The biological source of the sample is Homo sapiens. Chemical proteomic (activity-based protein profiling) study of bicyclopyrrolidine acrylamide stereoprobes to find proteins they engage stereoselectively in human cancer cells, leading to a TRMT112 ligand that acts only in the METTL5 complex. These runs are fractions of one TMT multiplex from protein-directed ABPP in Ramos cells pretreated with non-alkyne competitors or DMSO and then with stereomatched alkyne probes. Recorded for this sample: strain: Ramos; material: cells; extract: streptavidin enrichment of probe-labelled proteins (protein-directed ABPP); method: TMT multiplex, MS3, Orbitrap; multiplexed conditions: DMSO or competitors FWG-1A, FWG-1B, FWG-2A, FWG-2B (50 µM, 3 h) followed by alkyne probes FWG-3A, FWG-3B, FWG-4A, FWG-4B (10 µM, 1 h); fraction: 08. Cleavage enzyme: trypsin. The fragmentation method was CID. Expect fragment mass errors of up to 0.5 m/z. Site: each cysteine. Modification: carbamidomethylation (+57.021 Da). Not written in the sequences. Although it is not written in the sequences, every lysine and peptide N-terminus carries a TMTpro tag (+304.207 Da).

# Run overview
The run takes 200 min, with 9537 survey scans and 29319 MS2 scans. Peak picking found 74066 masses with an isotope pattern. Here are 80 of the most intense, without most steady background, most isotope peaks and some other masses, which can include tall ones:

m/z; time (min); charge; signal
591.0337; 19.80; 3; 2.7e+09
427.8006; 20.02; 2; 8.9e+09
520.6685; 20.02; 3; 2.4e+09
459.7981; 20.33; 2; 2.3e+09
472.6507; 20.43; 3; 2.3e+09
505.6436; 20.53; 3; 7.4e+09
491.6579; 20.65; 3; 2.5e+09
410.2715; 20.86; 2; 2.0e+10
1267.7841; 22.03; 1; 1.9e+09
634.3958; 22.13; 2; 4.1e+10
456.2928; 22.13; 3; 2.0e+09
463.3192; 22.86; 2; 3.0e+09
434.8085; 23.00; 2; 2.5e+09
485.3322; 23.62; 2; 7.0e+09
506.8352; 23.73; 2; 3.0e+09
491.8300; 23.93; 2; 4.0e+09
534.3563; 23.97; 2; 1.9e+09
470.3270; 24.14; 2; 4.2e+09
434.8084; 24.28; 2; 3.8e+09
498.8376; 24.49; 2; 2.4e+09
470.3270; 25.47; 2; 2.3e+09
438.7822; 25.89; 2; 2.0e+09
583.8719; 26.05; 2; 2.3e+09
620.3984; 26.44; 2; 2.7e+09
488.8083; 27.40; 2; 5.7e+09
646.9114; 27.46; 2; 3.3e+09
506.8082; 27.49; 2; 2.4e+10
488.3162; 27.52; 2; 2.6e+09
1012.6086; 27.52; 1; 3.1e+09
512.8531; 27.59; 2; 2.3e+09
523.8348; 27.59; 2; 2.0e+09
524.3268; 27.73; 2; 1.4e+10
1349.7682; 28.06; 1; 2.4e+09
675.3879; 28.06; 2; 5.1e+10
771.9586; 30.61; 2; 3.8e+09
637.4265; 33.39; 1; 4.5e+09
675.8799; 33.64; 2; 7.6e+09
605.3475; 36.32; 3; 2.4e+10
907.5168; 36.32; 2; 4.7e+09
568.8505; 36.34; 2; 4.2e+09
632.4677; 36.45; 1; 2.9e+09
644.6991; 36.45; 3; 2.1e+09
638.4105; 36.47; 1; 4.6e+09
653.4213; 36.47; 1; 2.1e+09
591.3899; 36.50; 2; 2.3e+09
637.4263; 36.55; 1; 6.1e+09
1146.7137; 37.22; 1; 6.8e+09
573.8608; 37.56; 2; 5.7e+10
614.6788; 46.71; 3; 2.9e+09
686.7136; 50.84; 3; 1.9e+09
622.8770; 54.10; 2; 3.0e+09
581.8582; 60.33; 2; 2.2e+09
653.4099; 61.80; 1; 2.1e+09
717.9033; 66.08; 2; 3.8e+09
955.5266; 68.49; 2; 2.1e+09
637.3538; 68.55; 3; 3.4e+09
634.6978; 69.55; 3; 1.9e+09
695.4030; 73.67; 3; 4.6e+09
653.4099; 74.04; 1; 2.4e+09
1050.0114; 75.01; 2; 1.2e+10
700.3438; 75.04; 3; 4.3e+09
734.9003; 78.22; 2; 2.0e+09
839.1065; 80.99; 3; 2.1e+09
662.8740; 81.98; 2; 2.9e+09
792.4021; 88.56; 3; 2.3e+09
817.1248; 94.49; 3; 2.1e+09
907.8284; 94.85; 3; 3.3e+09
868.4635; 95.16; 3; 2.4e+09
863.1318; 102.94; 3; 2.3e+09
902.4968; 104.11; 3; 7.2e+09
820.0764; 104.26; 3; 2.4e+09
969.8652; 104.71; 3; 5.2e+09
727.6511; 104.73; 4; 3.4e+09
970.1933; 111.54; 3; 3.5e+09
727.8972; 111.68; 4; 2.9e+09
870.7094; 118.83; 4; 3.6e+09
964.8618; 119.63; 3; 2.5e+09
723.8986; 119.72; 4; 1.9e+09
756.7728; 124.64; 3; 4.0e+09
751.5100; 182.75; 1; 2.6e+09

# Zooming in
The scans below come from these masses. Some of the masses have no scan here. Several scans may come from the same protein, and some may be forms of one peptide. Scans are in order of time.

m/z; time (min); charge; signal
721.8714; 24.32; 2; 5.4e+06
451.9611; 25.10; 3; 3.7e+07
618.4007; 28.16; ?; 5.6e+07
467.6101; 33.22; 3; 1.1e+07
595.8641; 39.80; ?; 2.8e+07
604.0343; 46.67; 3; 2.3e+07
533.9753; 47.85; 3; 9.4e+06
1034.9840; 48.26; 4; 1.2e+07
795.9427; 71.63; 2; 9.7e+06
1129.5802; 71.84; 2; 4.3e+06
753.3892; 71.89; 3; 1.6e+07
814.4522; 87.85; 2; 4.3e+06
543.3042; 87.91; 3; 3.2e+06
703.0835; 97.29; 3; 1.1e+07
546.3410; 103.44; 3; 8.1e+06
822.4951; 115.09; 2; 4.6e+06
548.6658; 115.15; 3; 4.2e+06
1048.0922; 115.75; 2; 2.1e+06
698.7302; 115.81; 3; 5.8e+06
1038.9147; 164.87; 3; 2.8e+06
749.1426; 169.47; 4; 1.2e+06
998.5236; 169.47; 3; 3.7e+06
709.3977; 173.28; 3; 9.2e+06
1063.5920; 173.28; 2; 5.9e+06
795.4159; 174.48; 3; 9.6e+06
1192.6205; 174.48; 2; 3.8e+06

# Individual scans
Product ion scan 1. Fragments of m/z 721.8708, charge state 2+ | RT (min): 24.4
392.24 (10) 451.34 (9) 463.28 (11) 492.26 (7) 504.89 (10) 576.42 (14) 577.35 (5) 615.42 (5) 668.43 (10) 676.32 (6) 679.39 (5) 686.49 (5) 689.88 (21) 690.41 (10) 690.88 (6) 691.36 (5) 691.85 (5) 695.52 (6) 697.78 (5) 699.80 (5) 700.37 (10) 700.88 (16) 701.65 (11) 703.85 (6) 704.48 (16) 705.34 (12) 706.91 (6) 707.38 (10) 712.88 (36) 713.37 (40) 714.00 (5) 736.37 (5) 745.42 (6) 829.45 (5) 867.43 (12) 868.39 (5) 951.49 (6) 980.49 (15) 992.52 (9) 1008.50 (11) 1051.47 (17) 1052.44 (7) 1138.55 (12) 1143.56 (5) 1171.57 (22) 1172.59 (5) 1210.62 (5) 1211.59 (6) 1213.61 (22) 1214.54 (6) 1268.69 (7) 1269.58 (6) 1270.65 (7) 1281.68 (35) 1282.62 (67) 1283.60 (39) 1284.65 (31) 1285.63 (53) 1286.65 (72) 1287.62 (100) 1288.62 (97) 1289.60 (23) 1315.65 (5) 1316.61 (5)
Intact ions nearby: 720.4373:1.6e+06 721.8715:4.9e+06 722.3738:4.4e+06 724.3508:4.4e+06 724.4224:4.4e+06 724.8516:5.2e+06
Possible peptides:
1) SALCSQGYPR 99%
From: Tubulin epsilon and delta complex protein 1 (TEDC1, Q86SX3)
Matched peaks:
392.24 (10) [b1] 451.34 (9) [n/a] 463.28 (11) [b2] 492.26 (7) [y4] 504.89 (10) [n/a] 576.42 (14) [b3] 577.35 (5) [b3 isotope] 615.42 (5) [n/a] 668.43 (10) [n/a] 676.32 (6) [n/a] 679.39 (5) [n/a] 686.49 (5) [n/a] 689.88 (21) [n/a] 690.41 (10) [y6-NH3] 690.88 (6) [n/a] 691.36 (5) [n/a] 691.85 (5) [n/a] 695.52 (6) [n/a] 697.78 (5) [n/a] 699.80 (5) [n/a] 700.37 (10) [n/a] 700.88 (16) [n/a] 701.65 (11) [n/a] 703.85 (6) [n/a] 704.48 (16) [n/a] 705.34 (12) [n/a] 706.91 (6) [n/a] 707.38 (10) [y6] 712.88 (36) [prec-H2O^2] 713.37 (40) [n/a] 714.00 (5) [n/a] 736.37 (5) [b4] 745.42 (6) [n/a] 829.45 (5) [n/a] 867.43 (12) [y7] 868.39 (5) [y7 isotope] 951.49 (6) [b6] 980.49 (15) [y8] 992.52 (9) [n/a] 1008.50 (11) [b7] 1051.47 (17) [y9] 1052.44 (7) [y9 isotope] 1138.55 (12) [n/a] 1143.56 (5) [a8] 1171.57 (22) [b8] 1172.59 (5) [b8 isotope] 1210.62 (5) [n/a] 1211.59 (6) [n/a] 1213.61 (22) [n/a] 1214.54 (6) [n/a] 1268.69 (7) [b9] 1269.58 (6) [b9 isotope] 1270.65 (7) [n/a] 1281.68 (35) [n/a] 1282.62 (67) [n/a] 1283.60 (39) [n/a] 1284.65 (31) [n/a] 1285.63 (53) [n/a] 1286.65 (72) [n/a] 1287.62 (100) [n/a] 1288.62 (97) [n/a] 1289.60 (23) [n/a] 1315.65 (5) [n/a] 1316.61 (5) [n/a]

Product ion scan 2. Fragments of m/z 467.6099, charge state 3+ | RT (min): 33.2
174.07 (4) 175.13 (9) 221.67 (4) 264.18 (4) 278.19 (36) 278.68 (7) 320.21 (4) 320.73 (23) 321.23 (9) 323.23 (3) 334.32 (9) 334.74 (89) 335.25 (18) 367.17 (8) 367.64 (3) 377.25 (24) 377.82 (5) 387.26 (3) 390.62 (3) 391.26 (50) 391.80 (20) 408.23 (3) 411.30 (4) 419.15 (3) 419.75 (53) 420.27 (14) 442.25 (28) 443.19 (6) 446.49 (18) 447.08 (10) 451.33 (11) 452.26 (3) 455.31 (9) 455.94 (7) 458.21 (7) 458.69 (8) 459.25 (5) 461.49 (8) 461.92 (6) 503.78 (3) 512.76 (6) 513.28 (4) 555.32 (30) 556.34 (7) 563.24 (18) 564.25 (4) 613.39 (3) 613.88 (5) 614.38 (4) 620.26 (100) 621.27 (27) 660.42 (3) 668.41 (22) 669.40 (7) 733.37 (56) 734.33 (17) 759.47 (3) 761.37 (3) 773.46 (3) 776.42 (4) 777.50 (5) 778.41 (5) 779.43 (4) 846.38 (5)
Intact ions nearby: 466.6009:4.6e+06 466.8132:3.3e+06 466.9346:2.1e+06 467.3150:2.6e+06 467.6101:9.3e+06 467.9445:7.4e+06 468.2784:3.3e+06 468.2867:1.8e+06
Possible peptides:
1) HLLIGVSSDR 99%
From: ATP synthase F(1) complex subunit gamma, mitochondrial (ATP5F1C, P36542)
Matched peaks:
174.07 (4) [n/a] 175.13 (9) [y1] 221.67 (4) [n/a] 264.18 (4) [n/a] 278.19 (36) [b2^2] 278.68 (7) [n/a] 320.21 (4) [n/a] 320.73 (23) [n/a] 321.23 (9) [n/a] 323.23 (3) [n/a] 334.32 (9) [n/a] 334.74 (89) [b3^2] 335.25 (18) [n/a] 367.17 (8) [y7^2] 367.64 (3) [n/a] 377.25 (24) [y3] 377.82 (5) [n/a] 387.26 (3) [n/a] 390.62 (3) [n/a] 391.26 (50) [b4^2] 391.80 (20) [n/a] 408.23 (3) [n/a] 411.30 (4) [n/a] 419.15 (3) [n/a] 419.75 (53) [b5^2] 420.27 (14) [n/a] 442.25 (28) [b1] 443.19 (6) [b1 isotope] 446.49 (18) [n/a] 447.08 (10) [y4-NH3] 451.33 (11) [n/a] 452.26 (3) [n/a] 455.31 (9) [n/a] 455.94 (7) [n/a] 458.21 (7) [n/a] 458.69 (8) [n/a] 459.25 (5) [n/a] 461.49 (8) [n/a] 461.92 (6) [n/a] 503.78 (3) [n/a] 512.76 (6) [b7^2] 513.28 (4) [n/a] 555.32 (30) [b2] 556.34 (7) [n/a] 563.24 (18) [y5] 564.25 (4) [y5 isotope] 613.39 (3) [n/a] 613.88 (5) [b9^2] 614.38 (4) [n/a] 620.26 (100) [y6] 621.27 (27) [y6 isotope] 660.42 (3) [n/a] 668.41 (22) [b3] 669.40 (7) [b3 isotope] 733.37 (56) [y7] 734.33 (17) [y7 isotope] 759.47 (3) [n/a] 761.37 (3) [n/a] 773.46 (3) [n/a] 776.42 (4) [n/a] 777.50 (5) [n/a] 778.41 (5) [n/a] 779.43 (4) [n/a] 846.38 (5) [y8]

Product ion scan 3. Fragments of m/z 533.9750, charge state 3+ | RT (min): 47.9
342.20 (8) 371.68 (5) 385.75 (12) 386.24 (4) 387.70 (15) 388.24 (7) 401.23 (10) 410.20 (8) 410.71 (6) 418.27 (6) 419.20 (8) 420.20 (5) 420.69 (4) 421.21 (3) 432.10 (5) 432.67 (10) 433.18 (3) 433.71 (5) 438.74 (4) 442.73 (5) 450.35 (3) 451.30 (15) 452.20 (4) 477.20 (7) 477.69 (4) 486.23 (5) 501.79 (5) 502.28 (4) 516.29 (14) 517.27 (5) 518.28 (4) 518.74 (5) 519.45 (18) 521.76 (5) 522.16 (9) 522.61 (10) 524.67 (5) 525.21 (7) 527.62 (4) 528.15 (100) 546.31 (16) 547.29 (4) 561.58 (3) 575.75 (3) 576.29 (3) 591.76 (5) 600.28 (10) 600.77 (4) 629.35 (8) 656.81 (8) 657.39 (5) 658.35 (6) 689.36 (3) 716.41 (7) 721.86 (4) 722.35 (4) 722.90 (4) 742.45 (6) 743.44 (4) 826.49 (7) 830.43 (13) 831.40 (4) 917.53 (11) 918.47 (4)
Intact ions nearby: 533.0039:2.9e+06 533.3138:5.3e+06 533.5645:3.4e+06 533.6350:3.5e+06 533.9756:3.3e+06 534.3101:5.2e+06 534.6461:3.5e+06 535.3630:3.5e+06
Possible peptides:
1) LQHSNSLDLLR 99%
From: FAST kinase domain-containing protein 1, mitochondrial (FASTKD1, Q53R41)
Matched peaks:
342.20 (8) [b3^2] 371.68 (5) [n/a] 385.75 (12) [b4^2] 386.24 (4) [n/a] 387.70 (15) [n/a] 388.24 (7) [n/a] 401.23 (10) [y3] 410.20 (8) [n/a] 410.71 (6) [n/a] 418.27 (6) [b1] 419.20 (8) [n/a] 420.20 (5) [n/a] 420.69 (4) [n/a] 421.21 (3) [n/a] 432.10 (5) [n/a] 432.67 (10) [n/a] 433.18 (3) [n/a] 433.71 (5) [n/a] 438.74 (4) [n/a] 442.73 (5) [b5^2] 450.35 (3) [n/a] 451.30 (15) [n/a] 452.20 (4) [n/a] 477.20 (7) [n/a] 477.69 (4) [n/a] 486.23 (5) [b6^2] 501.79 (5) [n/a] 502.28 (4) [n/a] 516.29 (14) [y4] 517.27 (5) [y4 isotope] 518.28 (4) [n/a] 518.74 (5) [n/a] 519.45 (18) [n/a] 521.76 (5) [n/a] 522.16 (9) [n/a] 522.61 (10) [n/a] 524.67 (5) [n/a] 525.21 (7) [n/a] 527.62 (4) [n/a] 528.15 (100) [n/a] 546.31 (16) [b2] 547.29 (4) [b2 isotope] 561.58 (3) [n/a] 575.75 (3) [n/a] 576.29 (3) [n/a] 591.76 (5) [n/a] 600.28 (10) [b8^2] 600.77 (4) [n/a] 629.35 (8) [y5] 656.81 (8) [b9^2] 657.39 (5) [n/a] 658.35 (6) [n/a] 689.36 (3) [n/a] 716.41 (7) [y6] 721.86 (4) [n/a] 722.35 (4) [n/a] 722.90 (4) [n/a] 742.45 (6) [n/a] 743.44 (4) [n/a] 826.49 (7) [n/a] 830.43 (13) [y7] 831.40 (4) [y7 isotope] 917.53 (11) [y8] 918.47 (4) [y8 isotope]

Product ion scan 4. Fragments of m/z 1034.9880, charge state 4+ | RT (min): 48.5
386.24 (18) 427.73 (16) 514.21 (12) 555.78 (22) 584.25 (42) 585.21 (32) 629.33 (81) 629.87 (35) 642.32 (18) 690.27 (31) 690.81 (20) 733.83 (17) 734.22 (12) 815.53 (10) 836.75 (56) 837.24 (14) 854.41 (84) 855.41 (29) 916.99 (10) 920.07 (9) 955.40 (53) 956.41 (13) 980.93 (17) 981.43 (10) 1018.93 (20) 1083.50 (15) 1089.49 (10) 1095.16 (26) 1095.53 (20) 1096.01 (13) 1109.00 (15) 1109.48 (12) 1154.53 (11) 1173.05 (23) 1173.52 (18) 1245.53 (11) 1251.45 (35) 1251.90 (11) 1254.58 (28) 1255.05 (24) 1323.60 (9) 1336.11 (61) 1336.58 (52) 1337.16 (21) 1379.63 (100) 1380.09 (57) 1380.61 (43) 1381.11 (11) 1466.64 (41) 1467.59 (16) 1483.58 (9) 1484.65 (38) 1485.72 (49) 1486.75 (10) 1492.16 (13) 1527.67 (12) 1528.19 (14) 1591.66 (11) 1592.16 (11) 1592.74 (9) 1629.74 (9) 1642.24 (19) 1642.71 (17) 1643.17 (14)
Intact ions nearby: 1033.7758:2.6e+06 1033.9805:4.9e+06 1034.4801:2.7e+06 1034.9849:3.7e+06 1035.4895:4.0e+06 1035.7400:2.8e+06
Possible peptides:
1) RSPSSQYFPSNNYQQQQYYSPQAQTPDQQPNR 99%
From: SLAIN motif-containing protein 1 (SLAIN1, Q8ND83)
Matched peaks:
386.24 (18) [y3] 427.73 (16) [y7^2] 514.21 (12) [y4] 555.78 (22) [b7^2] 584.25 (42) [n/a] 585.21 (32) [n/a] 629.33 (81) [b8^2] 629.87 (35) [n/a] 642.32 (18) [y5] 690.27 (31) [y12^2] 690.81 (20) [n/a] 733.83 (17) [y13^2] 734.22 (12) [n/a] 815.53 (10) [y14^2] 836.75 (56) [n/a] 837.24 (14) [n/a] 854.41 (84) [y7] 855.41 (29) [y7 isotope] 916.99 (10) [b13^2] 920.07 (9) [n/a] 955.40 (53) [y8] 956.41 (13) [y8 isotope] 980.93 (17) [b14^2] 981.43 (10) [n/a] 1018.93 (20) [n/a] 1083.50 (15) [y9] 1089.49 (10) [y18^2] 1095.16 (26) [n/a] 1095.53 (20) [n/a] 1096.01 (13) [n/a] 1109.00 (15) [b16^2] 1109.48 (12) [n/a] 1154.53 (11) [y10] 1173.05 (23) [b17^2] 1173.52 (18) [n/a] 1245.53 (11) [b18-H2O^2] 1251.45 (35) [n/a] 1251.90 (11) [n/a] 1254.58 (28) [b18^2] 1255.05 (24) [n/a] 1323.60 (9) [n/a] 1336.11 (61) [b19^2] 1336.58 (52) [n/a] 1337.16 (21) [n/a] 1379.63 (100) [y12] 1380.09 (57) [b20^2] 1380.61 (43) [n/a] 1381.11 (11) [n/a] 1466.64 (41) [y13] 1467.59 (16) [y13 isotope] 1483.58 (9) [n/a] 1484.65 (38) [n/a] 1485.72 (49) [n/a] 1486.75 (10) [n/a] 1492.16 (13) [b22^2] 1527.67 (12) [n/a] 1528.19 (14) [b23^2] 1591.66 (11) [b24^2] 1592.16 (11) [n/a] 1592.74 (9) [n/a] 1629.74 (9) [y14] 1642.24 (19) [b25^2] 1642.71 (17) [n/a] 1643.17 (14) [n/a]

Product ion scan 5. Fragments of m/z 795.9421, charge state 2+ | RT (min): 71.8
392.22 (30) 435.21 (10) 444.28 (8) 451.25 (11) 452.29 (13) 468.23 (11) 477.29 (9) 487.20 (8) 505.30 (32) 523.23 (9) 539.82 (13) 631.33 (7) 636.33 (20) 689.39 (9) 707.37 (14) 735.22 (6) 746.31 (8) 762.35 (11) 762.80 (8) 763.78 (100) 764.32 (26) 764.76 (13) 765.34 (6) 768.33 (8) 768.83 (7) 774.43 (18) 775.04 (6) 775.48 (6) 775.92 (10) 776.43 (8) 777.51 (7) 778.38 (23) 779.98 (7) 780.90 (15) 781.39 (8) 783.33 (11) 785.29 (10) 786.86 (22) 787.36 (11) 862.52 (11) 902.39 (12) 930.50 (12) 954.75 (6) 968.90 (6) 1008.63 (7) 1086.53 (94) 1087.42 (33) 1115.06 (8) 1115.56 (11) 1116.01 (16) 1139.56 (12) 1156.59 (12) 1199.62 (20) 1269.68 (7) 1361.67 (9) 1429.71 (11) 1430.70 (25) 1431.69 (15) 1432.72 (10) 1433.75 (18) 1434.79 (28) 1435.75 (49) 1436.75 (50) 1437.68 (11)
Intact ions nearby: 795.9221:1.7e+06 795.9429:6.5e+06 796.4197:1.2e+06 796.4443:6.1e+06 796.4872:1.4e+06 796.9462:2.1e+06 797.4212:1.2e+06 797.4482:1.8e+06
Possible peptides:
1) SLPSGPSPEIFR 99%
From: Tubulin epsilon and delta complex protein 1 (TEDC1, Q86SX3)
Matched peaks:
392.22 (30) [b1] 435.21 (10) [y3] 444.28 (8) [n/a] 451.25 (11) [n/a] 452.29 (13) [n/a] 468.23 (11) [n/a] 477.29 (9) [a2] 487.20 (8) [b2-H2O] 505.30 (32) [b2] 523.23 (9) [n/a] 539.82 (13) [n/a] 631.33 (7) [n/a] 636.33 (20) [n/a] 689.39 (9) [b4] 707.37 (14) [n/a] 735.22 (6) [n/a] 746.31 (8) [b5] 762.35 (11) [n/a] 762.80 (8) [n/a] 763.78 (100) [n/a] 764.32 (26) [n/a] 764.76 (13) [n/a] 765.34 (6) [n/a] 768.33 (8) [n/a] 768.83 (7) [n/a] 774.43 (18) [n/a] 775.04 (6) [n/a] 775.48 (6) [n/a] 775.92 (10) [n/a] 776.43 (8) [n/a] 777.51 (7) [n/a] 778.38 (23) [n/a] 779.98 (7) [n/a] 780.90 (15) [n/a] 781.39 (8) [n/a] 783.33 (11) [n/a] 785.29 (10) [n/a] 786.86 (22) [prec-H2O^2] 787.36 (11) [n/a] 862.52 (11) [n/a] 902.39 (12) [y8] 930.50 (12) [b7] 954.75 (6) [n/a] 968.90 (6) [n/a] 1008.63 (7) [n/a] 1086.53 (94) [y10] 1087.42 (33) [y10 isotope] 1115.06 (8) [n/a] 1115.56 (11) [n/a] 1116.01 (16) [n/a] 1139.56 (12) [n/a] 1156.59 (12) [b9] 1199.62 (20) [y11] 1269.68 (7) [b10] 1361.67 (9) [n/a] 1429.71 (11) [n/a] 1430.70 (25) [n/a] 1431.69 (15) [n/a] 1432.72 (10) [n/a] 1433.75 (18) [n/a] 1434.79 (28) [n/a] 1435.75 (49) [n/a] 1436.75 (50) [n/a] 1437.68 (11) [n/a]

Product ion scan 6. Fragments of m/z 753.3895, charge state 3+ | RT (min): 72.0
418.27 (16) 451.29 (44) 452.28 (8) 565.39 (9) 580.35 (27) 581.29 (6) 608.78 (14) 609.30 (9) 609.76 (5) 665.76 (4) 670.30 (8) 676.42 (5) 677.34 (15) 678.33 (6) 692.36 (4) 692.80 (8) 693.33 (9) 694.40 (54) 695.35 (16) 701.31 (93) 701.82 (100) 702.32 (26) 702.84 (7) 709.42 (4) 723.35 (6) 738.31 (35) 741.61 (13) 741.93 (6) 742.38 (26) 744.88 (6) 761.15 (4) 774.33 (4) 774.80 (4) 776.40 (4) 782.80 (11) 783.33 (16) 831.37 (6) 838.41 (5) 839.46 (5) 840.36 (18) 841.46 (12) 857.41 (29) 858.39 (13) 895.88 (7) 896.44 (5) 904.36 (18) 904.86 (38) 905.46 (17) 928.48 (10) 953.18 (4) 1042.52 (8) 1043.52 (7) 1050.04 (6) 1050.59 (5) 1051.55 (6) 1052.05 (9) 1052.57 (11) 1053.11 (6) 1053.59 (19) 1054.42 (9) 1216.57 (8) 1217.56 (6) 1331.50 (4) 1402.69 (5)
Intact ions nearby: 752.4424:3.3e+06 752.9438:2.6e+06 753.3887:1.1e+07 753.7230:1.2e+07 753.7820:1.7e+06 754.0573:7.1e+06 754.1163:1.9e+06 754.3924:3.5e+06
Possible peptides:
1) IFGTDSQYNAYNEK 99%
From: Methylsterol monooxygenase 1 (MSMO1, Q15800)
Matched peaks:
418.27 (16) [b1] 451.29 (44) [y1] 452.28 (8) [y1 isotope] 565.39 (9) [b2] 580.35 (27) [y2] 581.29 (6) [y2 isotope] 608.78 (14) [b8^2] 609.30 (9) [n/a] 609.76 (5) [n/a] 665.76 (4) [b9^2] 670.30 (8) [n/a] 676.42 (5) [y3-H2O] 677.34 (15) [y3-NH3] 678.33 (6) [y3-NH3 isotope] 692.36 (4) [b10-H2O^2] 692.80 (8) [n/a] 693.33 (9) [n/a] 694.40 (54) [y3] 695.35 (16) [y3 isotope] 701.31 (93) [n/a] 701.82 (100) [b10^2] 702.32 (26) [n/a] 702.84 (7) [n/a] 709.42 (4) [n/a] 723.35 (6) [b4] 738.31 (35) [n/a] 741.61 (13) [n/a] 741.93 (6) [n/a] 742.38 (26) [n/a] 744.88 (6) [n/a] 761.15 (4) [n/a] 774.33 (4) [n/a] 774.80 (4) [n/a] 776.40 (4) [n/a] 782.80 (11) [n/a] 783.33 (16) [b11^2] 831.37 (6) [n/a] 838.41 (5) [b5] 839.46 (5) [y4-H2O] 840.36 (18) [b12^2 or y4-NH3] 841.46 (12) [n/a] 857.41 (29) [y4] 858.39 (13) [y4 isotope] 895.88 (7) [n/a] 896.44 (5) [n/a] 904.36 (18) [n/a] 904.86 (38) [b13^2] 905.46 (17) [n/a] 928.48 (10) [y5] 953.18 (4) [n/a] 1042.52 (8) [y6] 1043.52 (7) [n/a] 1050.04 (6) [n/a] 1050.59 (5) [n/a] 1051.55 (6) [n/a] 1052.05 (9) [n/a] 1052.57 (11) [n/a] 1053.11 (6) [n/a] 1053.59 (19) [b7] 1054.42 (9) [b7 isotope] 1216.57 (8) [b8] 1217.56 (6) [b8 isotope] 1331.50 (4) [n/a] 1402.69 (5) [y9-H2O]

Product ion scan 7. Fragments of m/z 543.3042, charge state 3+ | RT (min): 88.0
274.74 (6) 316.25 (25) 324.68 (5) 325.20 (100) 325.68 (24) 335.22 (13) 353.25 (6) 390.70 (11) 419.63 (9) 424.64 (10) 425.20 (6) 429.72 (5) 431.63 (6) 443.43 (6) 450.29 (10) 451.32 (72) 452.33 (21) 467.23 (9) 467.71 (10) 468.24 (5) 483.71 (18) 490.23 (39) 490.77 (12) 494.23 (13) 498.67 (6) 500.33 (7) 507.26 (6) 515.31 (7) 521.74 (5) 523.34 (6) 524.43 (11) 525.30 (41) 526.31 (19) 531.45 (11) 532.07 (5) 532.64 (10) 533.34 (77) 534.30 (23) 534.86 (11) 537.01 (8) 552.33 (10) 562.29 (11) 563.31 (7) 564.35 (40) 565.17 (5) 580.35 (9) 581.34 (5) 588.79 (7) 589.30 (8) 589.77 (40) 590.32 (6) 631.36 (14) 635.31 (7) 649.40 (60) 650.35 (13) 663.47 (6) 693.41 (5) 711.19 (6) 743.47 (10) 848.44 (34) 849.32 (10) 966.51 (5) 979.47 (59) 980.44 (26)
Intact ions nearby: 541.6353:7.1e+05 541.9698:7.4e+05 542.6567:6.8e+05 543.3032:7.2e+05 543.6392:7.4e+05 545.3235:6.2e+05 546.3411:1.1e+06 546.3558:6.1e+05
Possible peptides:
1) LDEWMPTK 99%
From: Large ribosomal subunit protein mL39 (MRPL39, Q9NYK5)
Matched peaks:
274.74 (6) [n/a] 316.25 (25) [n/a] 324.68 (5) [n/a] 325.20 (100) [y3^2] 325.68 (24) [n/a] 335.22 (13) [n/a] 353.25 (6) [n/a] 390.70 (11) [y4^2] 419.63 (9) [n/a] 424.64 (10) [b4^2] 425.20 (6) [n/a] 429.72 (5) [n/a] 431.63 (6) [n/a] 443.43 (6) [n/a] 450.29 (10) [n/a] 451.32 (72) [y1] 452.33 (21) [y1 isotope] 467.23 (9) [n/a] 467.71 (10) [n/a] 468.24 (5) [n/a] 483.71 (18) [y5^2] 490.23 (39) [b5^2] 490.77 (12) [n/a] 494.23 (13) [n/a] 498.67 (6) [n/a] 500.33 (7) [n/a] 507.26 (6) [n/a] 515.31 (7) [b2-H2O] 521.74 (5) [n/a] 523.34 (6) [n/a] 524.43 (11) [n/a] 525.30 (41) [n/a] 526.31 (19) [n/a] 531.45 (11) [n/a] 532.07 (5) [n/a] 532.64 (10) [n/a] 533.34 (77) [b2] 534.30 (23) [n/a] 534.86 (11) [n/a] 537.01 (8) [n/a] 552.33 (10) [y2] 562.29 (11) [n/a] 563.31 (7) [n/a] 564.35 (40) [n/a] 565.17 (5) [n/a] 580.35 (9) [b7-H2O^2] 581.34 (5) [n/a] 588.79 (7) [n/a] 589.30 (8) [n/a] 589.77 (40) [b7^2] 590.32 (6) [n/a] 631.36 (14) [y3-H2O] 635.31 (7) [n/a] 649.40 (60) [y3] 650.35 (13) [y3 isotope] 663.47 (6) [n/a] 693.41 (5) [n/a] 711.19 (6) [n/a] 743.47 (10) [n/a] 848.44 (34) [b4] 849.32 (10) [b4 isotope] 966.51 (5) [y5] 979.47 (59) [b5] 980.44 (26) [b5 isotope]

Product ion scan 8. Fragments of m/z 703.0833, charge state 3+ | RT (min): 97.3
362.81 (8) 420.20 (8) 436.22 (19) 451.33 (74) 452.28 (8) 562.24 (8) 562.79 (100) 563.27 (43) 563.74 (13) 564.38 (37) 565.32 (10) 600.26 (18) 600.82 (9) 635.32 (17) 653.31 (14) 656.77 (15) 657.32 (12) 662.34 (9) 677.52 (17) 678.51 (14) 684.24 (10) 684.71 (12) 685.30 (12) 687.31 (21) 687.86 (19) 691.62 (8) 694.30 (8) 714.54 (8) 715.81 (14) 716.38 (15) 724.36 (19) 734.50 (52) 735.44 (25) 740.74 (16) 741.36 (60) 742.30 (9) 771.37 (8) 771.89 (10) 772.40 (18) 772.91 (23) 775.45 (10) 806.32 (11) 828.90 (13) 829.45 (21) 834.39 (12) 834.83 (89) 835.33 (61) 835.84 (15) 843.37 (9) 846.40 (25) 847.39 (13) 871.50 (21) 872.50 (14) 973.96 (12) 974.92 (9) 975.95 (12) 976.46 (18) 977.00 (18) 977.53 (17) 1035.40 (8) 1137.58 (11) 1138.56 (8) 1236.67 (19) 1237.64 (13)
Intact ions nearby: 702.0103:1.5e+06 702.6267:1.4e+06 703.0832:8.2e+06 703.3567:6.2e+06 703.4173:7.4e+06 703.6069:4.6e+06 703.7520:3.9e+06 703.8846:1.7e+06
Possible peptides:
1) DLELAYQVHGLLK 99%
From: Small ribosomal subunit protein mS39 (PTCD3, Q96EY7)
Matched peaks:
362.81 (8) [n/a] 420.20 (8) [b1] 436.22 (19) [n/a] 451.33 (74) [y1] 452.28 (8) [y1 isotope] 562.24 (8) [n/a] 562.79 (100) [n/a] 563.27 (43) [y12^3] 563.74 (13) [n/a] 564.38 (37) [y2] 565.32 (10) [y2 isotope] 600.26 (18) [n/a] 600.82 (9) [n/a] 635.32 (17) [n/a] 653.31 (14) [n/a] 656.77 (15) [n/a] 657.32 (12) [n/a] 662.34 (9) [b3] 677.52 (17) [y3] 678.51 (14) [n/a] 684.24 (10) [n/a] 684.71 (12) [n/a] 685.30 (12) [n/a] 687.31 (21) [b9^2] 687.86 (19) [n/a] 691.62 (8) [n/a] 694.30 (8) [n/a] 714.54 (8) [n/a] 715.81 (14) [b10^2] 716.38 (15) [n/a] 724.36 (19) [n/a] 734.50 (52) [y4] 735.44 (25) [y4 isotope] 740.74 (16) [n/a] 741.36 (60) [n/a] 742.30 (9) [n/a] 771.37 (8) [n/a] 771.89 (10) [n/a] 772.40 (18) [n/a] 772.91 (23) [b11^2] 775.45 (10) [b4] 806.32 (11) [n/a] 828.90 (13) [b12^2] 829.45 (21) [n/a] 834.39 (12) [n/a] 834.83 (89) [n/a] 835.33 (61) [n/a] 835.84 (15) [n/a] 843.37 (9) [n/a] 846.40 (25) [b5] 847.39 (13) [b5 isotope] 871.50 (21) [y5] 872.50 (14) [y5 isotope] 973.96 (12) [n/a] 974.92 (9) [n/a] 975.95 (12) [n/a] 976.46 (18) [n/a] 977.00 (18) [n/a] 977.53 (17) [n/a] 1035.40 (8) [n/a] 1137.58 (11) [b7] 1138.56 (8) [b7 isotope] 1236.67 (19) [b8] 1237.64 (13) [b8 isotope]

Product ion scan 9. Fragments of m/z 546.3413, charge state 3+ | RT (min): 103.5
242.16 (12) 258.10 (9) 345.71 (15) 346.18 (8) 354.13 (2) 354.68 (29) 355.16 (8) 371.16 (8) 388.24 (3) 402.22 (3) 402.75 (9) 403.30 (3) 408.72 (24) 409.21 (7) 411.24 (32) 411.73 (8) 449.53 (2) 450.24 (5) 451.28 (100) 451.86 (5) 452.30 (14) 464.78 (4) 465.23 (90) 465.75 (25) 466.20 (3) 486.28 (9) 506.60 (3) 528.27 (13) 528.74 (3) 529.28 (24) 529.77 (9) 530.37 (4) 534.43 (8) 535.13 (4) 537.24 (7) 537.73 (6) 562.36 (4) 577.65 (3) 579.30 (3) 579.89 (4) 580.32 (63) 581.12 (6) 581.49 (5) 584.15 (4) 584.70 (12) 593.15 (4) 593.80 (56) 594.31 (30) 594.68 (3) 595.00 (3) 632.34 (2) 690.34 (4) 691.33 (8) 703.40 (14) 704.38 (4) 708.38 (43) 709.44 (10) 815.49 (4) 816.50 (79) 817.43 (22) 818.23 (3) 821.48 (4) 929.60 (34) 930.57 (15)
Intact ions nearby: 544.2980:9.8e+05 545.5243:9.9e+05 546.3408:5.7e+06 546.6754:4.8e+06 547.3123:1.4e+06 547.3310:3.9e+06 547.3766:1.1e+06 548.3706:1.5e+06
Possible peptides:
1) VLDAIIQEK 99%
From: Structural maintenance of chromosomes protein 4 (SMC4, Q9NTJ3)
Matched peaks:
242.16 (12) [n/a] 258.10 (9) [n/a] 345.71 (15) [n/a] 346.18 (8) [n/a] 354.13 (2) [n/a] 354.68 (29) [y3^2] 355.16 (8) [n/a] 371.16 (8) [n/a] 388.24 (3) [n/a] 402.22 (3) [n/a] 402.75 (9) [n/a] 403.30 (3) [n/a] 408.72 (24) [b5^2] 409.21 (7) [n/a] 411.24 (32) [y4^2] 411.73 (8) [n/a] 449.53 (2) [n/a] 450.24 (5) [n/a] 451.28 (100) [y1] 451.86 (5) [n/a] 452.30 (14) [n/a] 464.78 (4) [n/a] 465.23 (90) [b6^2] 465.75 (25) [n/a] 466.20 (3) [n/a] 486.28 (9) [n/a] 506.60 (3) [n/a] 528.27 (13) [n/a] 528.74 (3) [n/a] 529.28 (24) [b7^2] 529.77 (9) [n/a] 530.37 (4) [n/a] 534.43 (8) [n/a] 535.13 (4) [n/a] 537.24 (7) [n/a] 537.73 (6) [n/a] 562.36 (4) [y2-H2O] 577.65 (3) [n/a] 579.30 (3) [n/a] 579.89 (4) [n/a] 580.32 (63) [y2] 581.12 (6) [y2 isotope] 581.49 (5) [n/a] 584.15 (4) [n/a] 584.70 (12) [n/a] 593.15 (4) [n/a] 593.80 (56) [b8^2] 594.31 (30) [n/a] 594.68 (3) [n/a] 595.00 (3) [n/a] 632.34 (2) [b3] 690.34 (4) [y3-H2O] 691.33 (8) [y3-NH3] 703.40 (14) [b4] 704.38 (4) [b4 isotope] 708.38 (43) [y3] 709.44 (10) [y3 isotope] 815.49 (4) [n/a] 816.50 (79) [b5] 817.43 (22) [b5 isotope] 818.23 (3) [n/a] 821.48 (4) [y4] 929.60 (34) [b6] 930.57 (15) [b6 isotope]

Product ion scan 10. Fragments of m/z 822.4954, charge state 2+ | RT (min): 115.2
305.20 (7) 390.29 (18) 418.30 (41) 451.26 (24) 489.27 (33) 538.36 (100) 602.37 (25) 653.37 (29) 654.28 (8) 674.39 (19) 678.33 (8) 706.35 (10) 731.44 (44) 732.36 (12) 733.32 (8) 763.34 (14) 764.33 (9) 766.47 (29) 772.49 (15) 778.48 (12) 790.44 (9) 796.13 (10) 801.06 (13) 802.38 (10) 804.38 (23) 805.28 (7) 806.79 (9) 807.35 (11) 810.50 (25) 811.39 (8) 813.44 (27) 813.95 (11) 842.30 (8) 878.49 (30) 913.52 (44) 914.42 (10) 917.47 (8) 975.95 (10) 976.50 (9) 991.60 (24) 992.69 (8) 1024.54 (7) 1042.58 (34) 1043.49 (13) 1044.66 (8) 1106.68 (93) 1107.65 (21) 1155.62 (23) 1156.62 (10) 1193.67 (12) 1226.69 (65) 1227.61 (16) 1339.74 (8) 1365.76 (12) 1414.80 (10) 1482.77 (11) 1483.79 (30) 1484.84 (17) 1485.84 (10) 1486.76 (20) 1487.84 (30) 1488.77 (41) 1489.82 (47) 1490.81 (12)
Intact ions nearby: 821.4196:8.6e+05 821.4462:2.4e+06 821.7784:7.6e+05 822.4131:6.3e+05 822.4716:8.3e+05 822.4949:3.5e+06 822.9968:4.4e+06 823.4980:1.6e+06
Possible peptides:
1) IALEFLDSK 99%
From: FAST kinase domain-containing protein 1, mitochondrial (FASTKD1, Q53R41)
Matched peaks:
305.20 (7) [n/a] 390.29 (18) [a1] 418.30 (41) [b1] 451.26 (24) [y1] 489.27 (33) [b2] 538.36 (100) [y2] 602.37 (25) [b3] 653.37 (29) [y3] 654.28 (8) [y3 isotope] 674.39 (19) [n/a] 678.33 (8) [n/a] 706.35 (10) [n/a] 731.44 (44) [b4] 732.36 (12) [b4 isotope] 733.32 (8) [n/a] 763.34 (14) [n/a] 764.33 (9) [n/a] 766.47 (29) [y4] 772.49 (15) [n/a] 778.48 (12) [n/a] 790.44 (9) [n/a] 796.13 (10) [n/a] 801.06 (13) [n/a] 802.38 (10) [n/a] 804.38 (23) [n/a] 805.28 (7) [n/a] 806.79 (9) [n/a] 807.35 (11) [n/a] 810.50 (25) [n/a] 811.39 (8) [n/a] 813.44 (27) [prec-H2O^2] 813.95 (11) [n/a] 842.30 (8) [n/a] 878.49 (30) [b5] 913.52 (44) [y5] 914.42 (10) [y5 isotope] 917.47 (8) [n/a] 975.95 (10) [n/a] 976.50 (9) [n/a] 991.60 (24) [b6] 992.69 (8) [b6 isotope] 1024.54 (7) [y6-H2O] 1042.58 (34) [y6] 1043.49 (13) [y6 isotope] 1044.66 (8) [n/a] 1106.68 (93) [b7] 1107.65 (21) [b7 isotope] 1155.62 (23) [y7] 1156.62 (10) [y7 isotope] 1193.67 (12) [b8] 1226.69 (65) [y8] 1227.61 (16) [y8 isotope] 1339.74 (8) [n/a] 1365.76 (12) [n/a] 1414.80 (10) [n/a] 1482.77 (11) [n/a] 1483.79 (30) [n/a] 1484.84 (17) [n/a] 1485.84 (10) [n/a] 1486.76 (20) [n/a] 1487.84 (30) [n/a] 1488.77 (41) [n/a] 1489.82 (47) [n/a] 1490.81 (12) [n/a]

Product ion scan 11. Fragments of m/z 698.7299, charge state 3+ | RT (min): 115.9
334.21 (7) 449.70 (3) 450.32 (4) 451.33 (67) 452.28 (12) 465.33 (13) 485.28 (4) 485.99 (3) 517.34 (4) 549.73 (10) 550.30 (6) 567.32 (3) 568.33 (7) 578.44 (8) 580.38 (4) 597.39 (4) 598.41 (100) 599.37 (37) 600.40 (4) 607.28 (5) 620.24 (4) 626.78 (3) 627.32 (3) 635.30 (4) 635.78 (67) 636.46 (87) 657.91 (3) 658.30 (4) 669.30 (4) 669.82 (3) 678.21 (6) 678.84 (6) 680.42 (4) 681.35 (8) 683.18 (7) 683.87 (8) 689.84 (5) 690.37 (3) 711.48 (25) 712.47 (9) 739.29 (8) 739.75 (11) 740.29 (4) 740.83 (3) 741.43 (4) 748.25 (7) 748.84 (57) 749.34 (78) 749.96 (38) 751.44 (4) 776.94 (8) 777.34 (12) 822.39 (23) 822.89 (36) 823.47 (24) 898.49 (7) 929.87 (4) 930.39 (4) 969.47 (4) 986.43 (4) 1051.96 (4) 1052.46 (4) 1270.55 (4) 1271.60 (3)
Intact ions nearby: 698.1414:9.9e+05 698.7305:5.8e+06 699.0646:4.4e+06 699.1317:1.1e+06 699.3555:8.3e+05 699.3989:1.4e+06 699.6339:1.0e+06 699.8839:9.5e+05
Possible peptides:
1) VIYAM(ox)AEDGLLFK 99%
From: High affinity cationic amino acid transporter 1 (SLC7A1, P30825) (or a close relative)
Matched peaks:
334.21 (7) [n/a] 449.70 (3) [n/a] 450.32 (4) [n/a] 451.33 (67) [y1] 452.28 (12) [y1 isotope] 465.33 (13) [n/a] 485.28 (4) [b6^2] 485.99 (3) [n/a] 517.34 (4) [b2] 549.73 (10) [b7^2] 550.30 (6) [n/a] 567.32 (3) [n/a] 568.33 (7) [n/a] 578.44 (8) [n/a] 580.38 (4) [y2-H2O] 597.39 (4) [n/a] 598.41 (100) [y2] 599.37 (37) [y2 isotope] 600.40 (4) [n/a] 607.28 (5) [b8^2] 620.24 (4) [n/a] 626.78 (3) [n/a] 627.32 (3) [n/a] 635.30 (4) [n/a] 635.78 (67) [b9^2] 636.46 (87) [n/a] 657.91 (3) [n/a] 658.30 (4) [n/a] 669.30 (4) [n/a] 669.82 (3) [n/a] 678.21 (6) [n/a] 678.84 (6) [n/a] 680.42 (4) [b3] 681.35 (8) [n/a] 683.18 (7) [n/a] 683.87 (8) [n/a] 689.84 (5) [n/a] 690.37 (3) [n/a] 711.48 (25) [y3] 712.47 (9) [y3 isotope] 739.29 (8) [n/a] 739.75 (11) [b11-H2O^2] 740.29 (4) [n/a] 740.83 (3) [n/a] 741.43 (4) [n/a] 748.25 (7) [n/a] 748.84 (57) [n/a] 749.34 (78) [b11^2] 749.96 (38) [n/a] 751.44 (4) [b4] 776.94 (8) [n/a] 777.34 (12) [n/a] 822.39 (23) [n/a] 822.89 (36) [b12^2] 823.47 (24) [n/a] 898.49 (7) [b5] 929.87 (4) [n/a] 930.39 (4) [n/a] 969.47 (4) [b6] 986.43 (4) [n/a] 1051.96 (4) [n/a] 1052.46 (4) [n/a] 1270.55 (4) [b9] 1271.60 (3) [b9 isotope]

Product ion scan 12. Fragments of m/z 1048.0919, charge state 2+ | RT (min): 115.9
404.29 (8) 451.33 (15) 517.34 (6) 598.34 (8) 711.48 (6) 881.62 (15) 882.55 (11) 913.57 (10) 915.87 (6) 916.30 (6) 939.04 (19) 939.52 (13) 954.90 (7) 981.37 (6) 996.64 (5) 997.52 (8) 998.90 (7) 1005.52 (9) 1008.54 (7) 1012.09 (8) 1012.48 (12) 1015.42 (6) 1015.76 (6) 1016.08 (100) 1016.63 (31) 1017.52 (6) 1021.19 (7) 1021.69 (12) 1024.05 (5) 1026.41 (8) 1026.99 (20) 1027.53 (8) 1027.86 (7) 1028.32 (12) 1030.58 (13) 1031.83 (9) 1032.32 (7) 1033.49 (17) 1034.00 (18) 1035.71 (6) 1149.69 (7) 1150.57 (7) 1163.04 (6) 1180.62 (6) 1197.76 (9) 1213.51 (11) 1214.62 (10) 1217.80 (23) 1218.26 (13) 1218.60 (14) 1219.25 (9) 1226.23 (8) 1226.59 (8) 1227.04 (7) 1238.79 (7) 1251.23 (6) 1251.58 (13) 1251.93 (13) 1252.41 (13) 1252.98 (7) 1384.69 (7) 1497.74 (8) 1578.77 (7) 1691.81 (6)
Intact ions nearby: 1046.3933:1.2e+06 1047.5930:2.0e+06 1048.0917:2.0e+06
Possible peptides:
1) VIYAM(ox)AEDGLLFK at M+1 80%
From: High affinity cationic amino acid transporter 1 (SLC7A1, P30825) (or a close relative), if the peptide is right
Matched peaks:
404.29 (8) [b1] 451.33 (15) [y1] 517.34 (6) [b2] 598.34 (8) [y2] 711.48 (6) [y3] 881.62 (15) [y5] 882.55 (11) [n/a] 913.57 (10) [n/a] 915.87 (6) [n/a] 916.30 (6) [n/a] 939.04 (19) [n/a] 939.52 (13) [n/a] 954.90 (7) [n/a] 981.37 (6) [n/a] 996.64 (5) [y6] 997.52 (8) [n/a] 998.90 (7) [n/a] 1005.52 (9) [n/a] 1008.54 (7) [n/a] 1012.09 (8) [n/a] 1012.48 (12) [n/a] 1015.42 (6) [n/a] 1015.76 (6) [n/a] 1016.08 (100) [n/a] 1016.63 (31) [n/a] 1017.52 (6) [n/a] 1021.19 (7) [n/a] 1021.69 (12) [n/a] 1024.05 (5) [n/a] 1026.41 (8) [n/a] 1026.99 (20) [n/a] 1027.53 (8) [n/a] 1027.86 (7) [n/a] 1028.32 (12) [n/a] 1030.58 (13) [n/a] 1031.83 (9) [n/a] 1032.32 (7) [n/a] 1033.49 (17) [n/a] 1034.00 (18) [n/a] 1035.71 (6) [n/a] 1149.69 (7) [n/a] 1150.57 (7) [n/a] 1163.04 (6) [n/a] 1180.62 (6) [n/a] 1197.76 (9) [n/a] 1213.51 (11) [b8] 1214.62 (10) [n/a] 1217.80 (23) [n/a] 1218.26 (13) [n/a] 1218.60 (14) [n/a] 1219.25 (9) [n/a] 1226.23 (8) [n/a] 1226.59 (8) [n/a] 1227.04 (7) [n/a] 1238.79 (7) [n/a] 1251.23 (6) [n/a] 1251.58 (13) [n/a] 1251.93 (13) [n/a] 1252.41 (13) [n/a] 1252.98 (7) [n/a] 1384.69 (7) [n/a] 1497.74 (8) [n/a] 1578.77 (7) [n/a] 1691.81 (6) [n/a]

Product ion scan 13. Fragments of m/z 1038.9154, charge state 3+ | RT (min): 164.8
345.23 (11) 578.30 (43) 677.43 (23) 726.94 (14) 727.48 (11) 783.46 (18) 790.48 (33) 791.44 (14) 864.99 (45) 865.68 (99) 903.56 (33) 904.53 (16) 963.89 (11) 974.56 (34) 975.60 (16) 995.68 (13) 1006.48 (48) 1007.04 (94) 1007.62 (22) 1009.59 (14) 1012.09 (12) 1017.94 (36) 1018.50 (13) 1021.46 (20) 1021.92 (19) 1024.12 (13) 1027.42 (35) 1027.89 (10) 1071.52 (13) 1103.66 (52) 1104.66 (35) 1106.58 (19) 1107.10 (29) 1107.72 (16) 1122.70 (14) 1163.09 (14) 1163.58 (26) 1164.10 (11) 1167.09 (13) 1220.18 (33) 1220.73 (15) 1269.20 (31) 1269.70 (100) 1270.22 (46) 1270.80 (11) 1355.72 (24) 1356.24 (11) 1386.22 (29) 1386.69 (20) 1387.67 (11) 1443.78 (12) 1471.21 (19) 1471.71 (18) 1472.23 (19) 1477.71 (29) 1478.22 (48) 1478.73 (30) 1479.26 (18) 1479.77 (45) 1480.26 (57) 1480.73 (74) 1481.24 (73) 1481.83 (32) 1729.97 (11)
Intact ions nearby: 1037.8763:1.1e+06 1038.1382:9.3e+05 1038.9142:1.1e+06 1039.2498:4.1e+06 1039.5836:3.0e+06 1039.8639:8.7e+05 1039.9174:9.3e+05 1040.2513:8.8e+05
Possible peptides:
1) TGDVLLAEPADFESLLLSRPVLEGLR 99%
From: Probable ATP-dependent RNA helicase DDX20 (DDX20, Q9UHI6)
Matched peaks:
345.23 (11) [y3] 578.30 (43) [b3] 677.43 (23) [b4] 726.94 (14) [y13^2] 727.48 (11) [n/a] 783.46 (18) [y7] 790.48 (33) [b5] 791.44 (14) [n/a] 864.99 (45) [y15^2] 865.68 (99) [n/a] 903.56 (33) [b6] 904.53 (16) [b6 isotope] 963.89 (11) [n/a] 974.56 (34) [b7] 975.60 (16) [b7 isotope] 995.68 (13) [n/a] 1006.48 (48) [n/a] 1007.04 (94) [y18^2] 1007.62 (22) [n/a] 1009.59 (14) [y9-NH3] 1012.09 (12) [n/a] 1017.94 (36) [n/a] 1018.50 (13) [n/a] 1021.46 (20) [n/a] 1021.92 (19) [n/a] 1024.12 (13) [n/a] 1027.42 (35) [n/a] 1027.89 (10) [n/a] 1071.52 (13) [y19^2] 1103.66 (52) [b8] 1104.66 (35) [b8 isotope] 1106.58 (19) [n/a] 1107.10 (29) [y20^2] 1107.72 (16) [n/a] 1122.70 (14) [y10-NH3] 1163.09 (14) [n/a] 1163.58 (26) [y21^2] 1164.10 (11) [n/a] 1167.09 (13) [b19^2] 1220.18 (33) [y22^2] 1220.73 (15) [n/a] 1269.20 (31) [n/a] 1269.70 (100) [y23^2] 1270.22 (46) [n/a] 1270.80 (11) [n/a] 1355.72 (24) [y25^2] 1356.24 (11) [n/a] 1386.22 (29) [b23^2] 1386.69 (20) [b11] 1387.67 (11) [b11 isotope] 1443.78 (12) [n/a] 1471.21 (19) [b25^2] 1471.71 (18) [n/a] 1472.23 (19) [n/a] 1477.71 (29) [n/a] 1478.22 (48) [n/a] 1478.73 (30) [n/a] 1479.26 (18) [n/a] 1479.77 (45) [n/a] 1480.26 (57) [n/a] 1480.73 (74) [n/a] 1481.24 (73) [n/a] 1481.83 (32) [n/a] 1729.97 (11) [n/a]

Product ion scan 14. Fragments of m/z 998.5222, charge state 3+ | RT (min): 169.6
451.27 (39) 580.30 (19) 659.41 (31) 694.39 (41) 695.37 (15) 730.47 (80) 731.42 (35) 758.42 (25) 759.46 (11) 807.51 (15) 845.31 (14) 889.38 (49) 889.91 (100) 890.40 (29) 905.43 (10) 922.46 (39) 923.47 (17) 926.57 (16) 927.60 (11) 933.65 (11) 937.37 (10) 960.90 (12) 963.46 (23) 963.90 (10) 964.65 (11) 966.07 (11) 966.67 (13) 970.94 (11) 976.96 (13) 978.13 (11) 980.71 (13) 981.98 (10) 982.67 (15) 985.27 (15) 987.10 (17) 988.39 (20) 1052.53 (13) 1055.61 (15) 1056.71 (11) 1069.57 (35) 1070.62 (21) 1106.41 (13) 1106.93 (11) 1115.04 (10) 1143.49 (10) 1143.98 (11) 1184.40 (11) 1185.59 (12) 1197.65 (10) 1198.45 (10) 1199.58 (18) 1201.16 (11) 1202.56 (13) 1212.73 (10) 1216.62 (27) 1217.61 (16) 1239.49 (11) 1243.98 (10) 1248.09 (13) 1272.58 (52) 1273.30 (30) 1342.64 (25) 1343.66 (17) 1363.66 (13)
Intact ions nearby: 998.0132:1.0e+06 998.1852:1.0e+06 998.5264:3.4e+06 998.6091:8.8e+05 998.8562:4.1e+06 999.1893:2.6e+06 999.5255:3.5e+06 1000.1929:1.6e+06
Possible peptides:
1) QILAPVEESACQFFFDLNEK 99%
From: CWF19-like protein 1 (CWF19L1, Q69YN2)
Matched peaks:
451.27 (39) [y1] 580.30 (19) [y2] 659.41 (31) [b3] 694.39 (41) [y3] 695.37 (15) [y3 isotope] 730.47 (80) [b4] 731.42 (35) [b4 isotope] 758.42 (25) [n/a] 759.46 (11) [n/a] 807.51 (15) [y4] 845.31 (14) [n/a] 889.38 (49) [n/a] 889.91 (100) [b13^2] 890.40 (29) [n/a] 905.43 (10) [y12^2 or y5-NH3] 922.46 (39) [y5] 923.47 (17) [y5 isotope] 926.57 (16) [b6] 927.60 (11) [b6 isotope] 933.65 (11) [n/a] 937.37 (10) [n/a] 960.90 (12) [n/a] 963.46 (23) [b14^2] 963.90 (10) [n/a] 964.65 (11) [n/a] 966.07 (11) [n/a] 966.67 (13) [n/a] 970.94 (11) [n/a] 976.96 (13) [n/a] 978.13 (11) [n/a] 980.71 (13) [n/a] 981.98 (10) [n/a] 982.67 (15) [n/a] 985.27 (15) [n/a] 987.10 (17) [n/a] 988.39 (20) [n/a] 1052.53 (13) [y6-NH3] 1055.61 (15) [b7] 1056.71 (11) [b7 isotope] 1069.57 (35) [y6] 1070.62 (21) [y6 isotope] 1106.41 (13) [n/a] 1106.93 (11) [n/a] 1115.04 (10) [n/a] 1143.49 (10) [n/a] 1143.98 (11) [n/a] 1184.40 (11) [n/a] 1185.59 (12) [n/a] 1197.65 (10) [n/a] 1198.45 (10) [n/a] 1199.58 (18) [y7-NH3] 1201.16 (11) [n/a] 1202.56 (13) [n/a] 1212.73 (10) [n/a] 1216.62 (27) [y7] 1217.61 (16) [y7 isotope] 1239.49 (11) [n/a] 1243.98 (10) [n/a] 1248.09 (13) [n/a] 1272.58 (52) [b19^2] 1273.30 (30) [n/a] 1342.64 (25) [b10] 1343.66 (17) [b10 isotope] 1363.66 (13) [y8]

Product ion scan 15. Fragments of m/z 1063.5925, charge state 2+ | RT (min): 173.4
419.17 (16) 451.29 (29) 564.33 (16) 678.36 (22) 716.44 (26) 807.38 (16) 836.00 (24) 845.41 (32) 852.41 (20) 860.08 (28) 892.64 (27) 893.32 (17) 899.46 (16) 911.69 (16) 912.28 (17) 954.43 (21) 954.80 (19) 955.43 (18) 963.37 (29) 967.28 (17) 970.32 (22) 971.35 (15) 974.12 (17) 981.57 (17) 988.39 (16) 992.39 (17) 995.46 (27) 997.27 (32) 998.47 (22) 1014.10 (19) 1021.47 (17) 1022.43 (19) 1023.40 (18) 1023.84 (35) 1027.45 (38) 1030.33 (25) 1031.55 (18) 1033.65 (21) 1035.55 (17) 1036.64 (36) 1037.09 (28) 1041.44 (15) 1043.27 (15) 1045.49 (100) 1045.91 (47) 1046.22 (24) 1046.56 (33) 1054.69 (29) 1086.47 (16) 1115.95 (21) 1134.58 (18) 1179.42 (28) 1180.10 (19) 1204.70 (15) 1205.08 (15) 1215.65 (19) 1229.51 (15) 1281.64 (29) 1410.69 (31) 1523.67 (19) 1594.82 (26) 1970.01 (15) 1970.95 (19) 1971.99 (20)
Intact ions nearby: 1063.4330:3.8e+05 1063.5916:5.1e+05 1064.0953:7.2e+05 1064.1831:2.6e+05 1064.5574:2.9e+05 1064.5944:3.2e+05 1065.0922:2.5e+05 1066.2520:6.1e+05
Possible peptides:
1) NIAIEFLTLENEIFR 99%
From: Structural maintenance of chromosomes protein 4 (SMC4, Q9NTJ3)
Matched peaks:
419.17 (16) [b1] 451.29 (29) [n/a] 564.33 (16) [y4] 678.36 (22) [y5] 716.44 (26) [b4] 807.38 (16) [y6] 836.00 (24) [n/a] 845.41 (32) [b5] 852.41 (20) [n/a] 860.08 (28) [n/a] 892.64 (27) [n/a] 893.32 (17) [n/a] 899.46 (16) [n/a] 911.69 (16) [n/a] 912.28 (17) [n/a] 954.43 (21) [n/a] 954.80 (19) [n/a] 955.43 (18) [n/a] 963.37 (29) [n/a] 967.28 (17) [n/a] 970.32 (22) [n/a] 971.35 (15) [n/a] 974.12 (17) [n/a] 981.57 (17) [n/a] 988.39 (16) [n/a] 992.39 (17) [n/a] 995.46 (27) [n/a] 997.27 (32) [n/a] 998.47 (22) [n/a] 1014.10 (19) [n/a] 1021.47 (17) [y8] 1022.43 (19) [n/a] 1023.40 (18) [n/a] 1023.84 (35) [n/a] 1027.45 (38) [n/a] 1030.33 (25) [n/a] 1031.55 (18) [n/a] 1033.65 (21) [n/a] 1035.55 (17) [n/a] 1036.64 (36) [n/a] 1037.09 (28) [n/a] 1041.44 (15) [n/a] 1043.27 (15) [n/a] 1045.49 (100) [n/a] 1045.91 (47) [n/a] 1046.22 (24) [n/a] 1046.56 (33) [n/a] 1054.69 (29) [prec-H2O^2] 1086.47 (16) [n/a] 1115.95 (21) [n/a] 1134.58 (18) [y9] 1179.42 (28) [n/a] 1180.10 (19) [n/a] 1204.70 (15) [n/a] 1205.08 (15) [n/a] 1215.65 (19) [n/a] 1229.51 (15) [n/a] 1281.64 (29) [y10] 1410.69 (31) [y11] 1523.67 (19) [y12] 1594.82 (26) [y13] 1970.01 (15) [n/a] 1970.95 (19) [n/a] 1971.99 (20) [n/a]

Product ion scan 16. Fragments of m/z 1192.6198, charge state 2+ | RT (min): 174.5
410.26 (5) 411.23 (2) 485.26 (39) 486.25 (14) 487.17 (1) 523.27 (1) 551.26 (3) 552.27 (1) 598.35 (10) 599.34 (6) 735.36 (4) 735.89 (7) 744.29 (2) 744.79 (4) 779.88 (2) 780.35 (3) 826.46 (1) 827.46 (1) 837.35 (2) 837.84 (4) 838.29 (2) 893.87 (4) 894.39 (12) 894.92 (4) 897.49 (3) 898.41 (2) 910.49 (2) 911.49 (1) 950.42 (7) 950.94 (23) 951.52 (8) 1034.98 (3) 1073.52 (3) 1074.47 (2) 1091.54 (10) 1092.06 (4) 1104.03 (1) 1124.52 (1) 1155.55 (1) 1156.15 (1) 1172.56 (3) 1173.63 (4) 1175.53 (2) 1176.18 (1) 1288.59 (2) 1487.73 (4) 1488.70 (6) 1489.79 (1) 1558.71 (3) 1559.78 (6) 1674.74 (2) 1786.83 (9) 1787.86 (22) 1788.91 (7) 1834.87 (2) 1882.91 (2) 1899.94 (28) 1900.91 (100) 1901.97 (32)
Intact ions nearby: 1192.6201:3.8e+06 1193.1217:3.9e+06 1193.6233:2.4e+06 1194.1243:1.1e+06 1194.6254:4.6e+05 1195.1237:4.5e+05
Possible peptides:
1) M(ox)VPDFYVDSIADLLPALQG 90%
From: Glycerol-3-phosphate phosphatase (PGP, A6NDG6)
Matched peaks:
410.26 (5) [n/a] 411.23 (2) [n/a] 485.26 (39) [y5] 486.25 (14) [y5 isotope] 487.17 (1) [n/a] 523.27 (1) [a2] 551.26 (3) [b2] 552.27 (1) [b2 isotope] 598.35 (10) [y6] 599.34 (6) [n/a] 735.36 (4) [a4] 735.89 (7) [n/a] 744.29 (2) [n/a] 744.79 (4) [n/a] 779.88 (2) [n/a] 780.35 (3) [n/a] 826.46 (1) [y8] 827.46 (1) [n/a] 837.35 (2) [n/a] 837.84 (4) [n/a] 838.29 (2) [n/a] 893.87 (4) [n/a] 894.39 (12) [n/a] 894.92 (4) [n/a] 897.49 (3) [y9] 898.41 (2) [n/a] 910.49 (2) [b5] 911.49 (1) [b5 isotope] 950.42 (7) [n/a] 950.94 (23) [n/a] 951.52 (8) [n/a] 1034.98 (3) [n/a] 1073.52 (3) [b6] 1074.47 (2) [b6 isotope] 1091.54 (10) [n/a] 1092.06 (4) [n/a] 1104.03 (1) [n/a] 1124.52 (1) [n/a] 1155.55 (1) [n/a] 1156.15 (1) [n/a] 1172.56 (3) [b7] 1173.63 (4) [n/a] 1175.53 (2) [n/a] 1176.18 (1) [n/a] 1288.59 (2) [n/a] 1487.73 (4) [b10] 1488.70 (6) [n/a] 1489.79 (1) [n/a] 1558.71 (3) [b11] 1559.78 (6) [n/a] 1674.74 (2) [n/a] 1786.83 (9) [b13] 1787.86 (22) [n/a] 1788.91 (7) [n/a] 1834.87 (2) [n/a] 1882.91 (2) [n/a] 1899.94 (28) [b14] 1900.91 (100) [n/a] 1901.97 (32) [n/a]

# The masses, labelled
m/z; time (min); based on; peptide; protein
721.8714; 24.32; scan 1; SALCSQGYPR; TEDC1
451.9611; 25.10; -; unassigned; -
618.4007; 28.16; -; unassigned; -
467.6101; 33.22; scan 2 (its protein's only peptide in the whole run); HLLIGVSSDR; ATP5F1C (rests on one peptide)
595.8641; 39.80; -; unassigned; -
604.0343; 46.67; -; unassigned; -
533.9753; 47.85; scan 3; LQHSNSLDLLR; FASTKD1
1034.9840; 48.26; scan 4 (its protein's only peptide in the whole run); RSPSSQYFPSNNYQQQQYYSPQAQTPDQQPNR; SLAIN1 (rests on one peptide)
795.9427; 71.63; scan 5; SLPSGPSPEIFR; TEDC1
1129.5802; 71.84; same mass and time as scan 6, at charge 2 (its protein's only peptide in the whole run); IFGTDSQYNAYNEK; MSMO1 (rests on one peptide)
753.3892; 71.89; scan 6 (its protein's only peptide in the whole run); IFGTDSQYNAYNEK; MSMO1 (rests on one peptide)
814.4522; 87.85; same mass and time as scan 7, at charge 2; LDEWMPTK; MRPL39
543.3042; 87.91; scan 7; LDEWMPTK; MRPL39
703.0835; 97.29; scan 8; DLELAYQVHGLLK; PTCD3
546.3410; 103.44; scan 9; VLDAIIQEK; SMC4
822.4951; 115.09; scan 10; IALEFLDSK; FASTKD1
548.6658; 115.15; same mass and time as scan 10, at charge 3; IALEFLDSK; FASTKD1
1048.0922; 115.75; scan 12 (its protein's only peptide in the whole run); VIYAM(ox)AEDGLLFK at M+1 (uncertain); SLC7A1 (or a close relative), if the peptide is right (rests on one peptide)
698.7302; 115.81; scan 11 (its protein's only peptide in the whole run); VIYAM(ox)AEDGLLFK; SLC7A1 (or a close relative) (rests on one peptide)
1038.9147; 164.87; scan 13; TGDVLLAEPADFESLLLSRPVLEGLR; DDX20
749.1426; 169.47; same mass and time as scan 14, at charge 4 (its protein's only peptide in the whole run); QILAPVEESACQFFFDLNEK; CWF19L1 (rests on one peptide)
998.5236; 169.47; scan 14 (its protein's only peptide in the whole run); QILAPVEESACQFFFDLNEK; CWF19L1 (rests on one peptide)
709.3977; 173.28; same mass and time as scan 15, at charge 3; NIAIEFLTLENEIFR; SMC4
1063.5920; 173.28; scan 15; NIAIEFLTLENEIFR; SMC4
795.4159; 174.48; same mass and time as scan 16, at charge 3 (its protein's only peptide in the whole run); M(ox)VPDFYVDSIADLLPALQG; PGP (rests on one peptide)
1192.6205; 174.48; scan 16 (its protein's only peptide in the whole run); M(ox)VPDFYVDSIADLLPALQG; PGP (rests on one peptide)

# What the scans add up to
- Scans 1 and 5: 2 peptides of Tubulin epsilon and delta complex protein 1 (TEDC1, Q86SX3). These scans cover residues 29-40 and 84-93 of its 495 residues.
- Scans 3 and 10: 2 peptides of FAST kinase domain-containing protein 1, mitochondrial (FASTKD1, Q53R41). These scans cover residues 491-501 and 777-785 of its 847 residues.
- Scans 9 and 15: 2 peptides of Structural maintenance of chromosomes protein 4 (SMC4, Q9NTJ3). These scans cover residues 303-317 and 599-607 of its 1288 residues.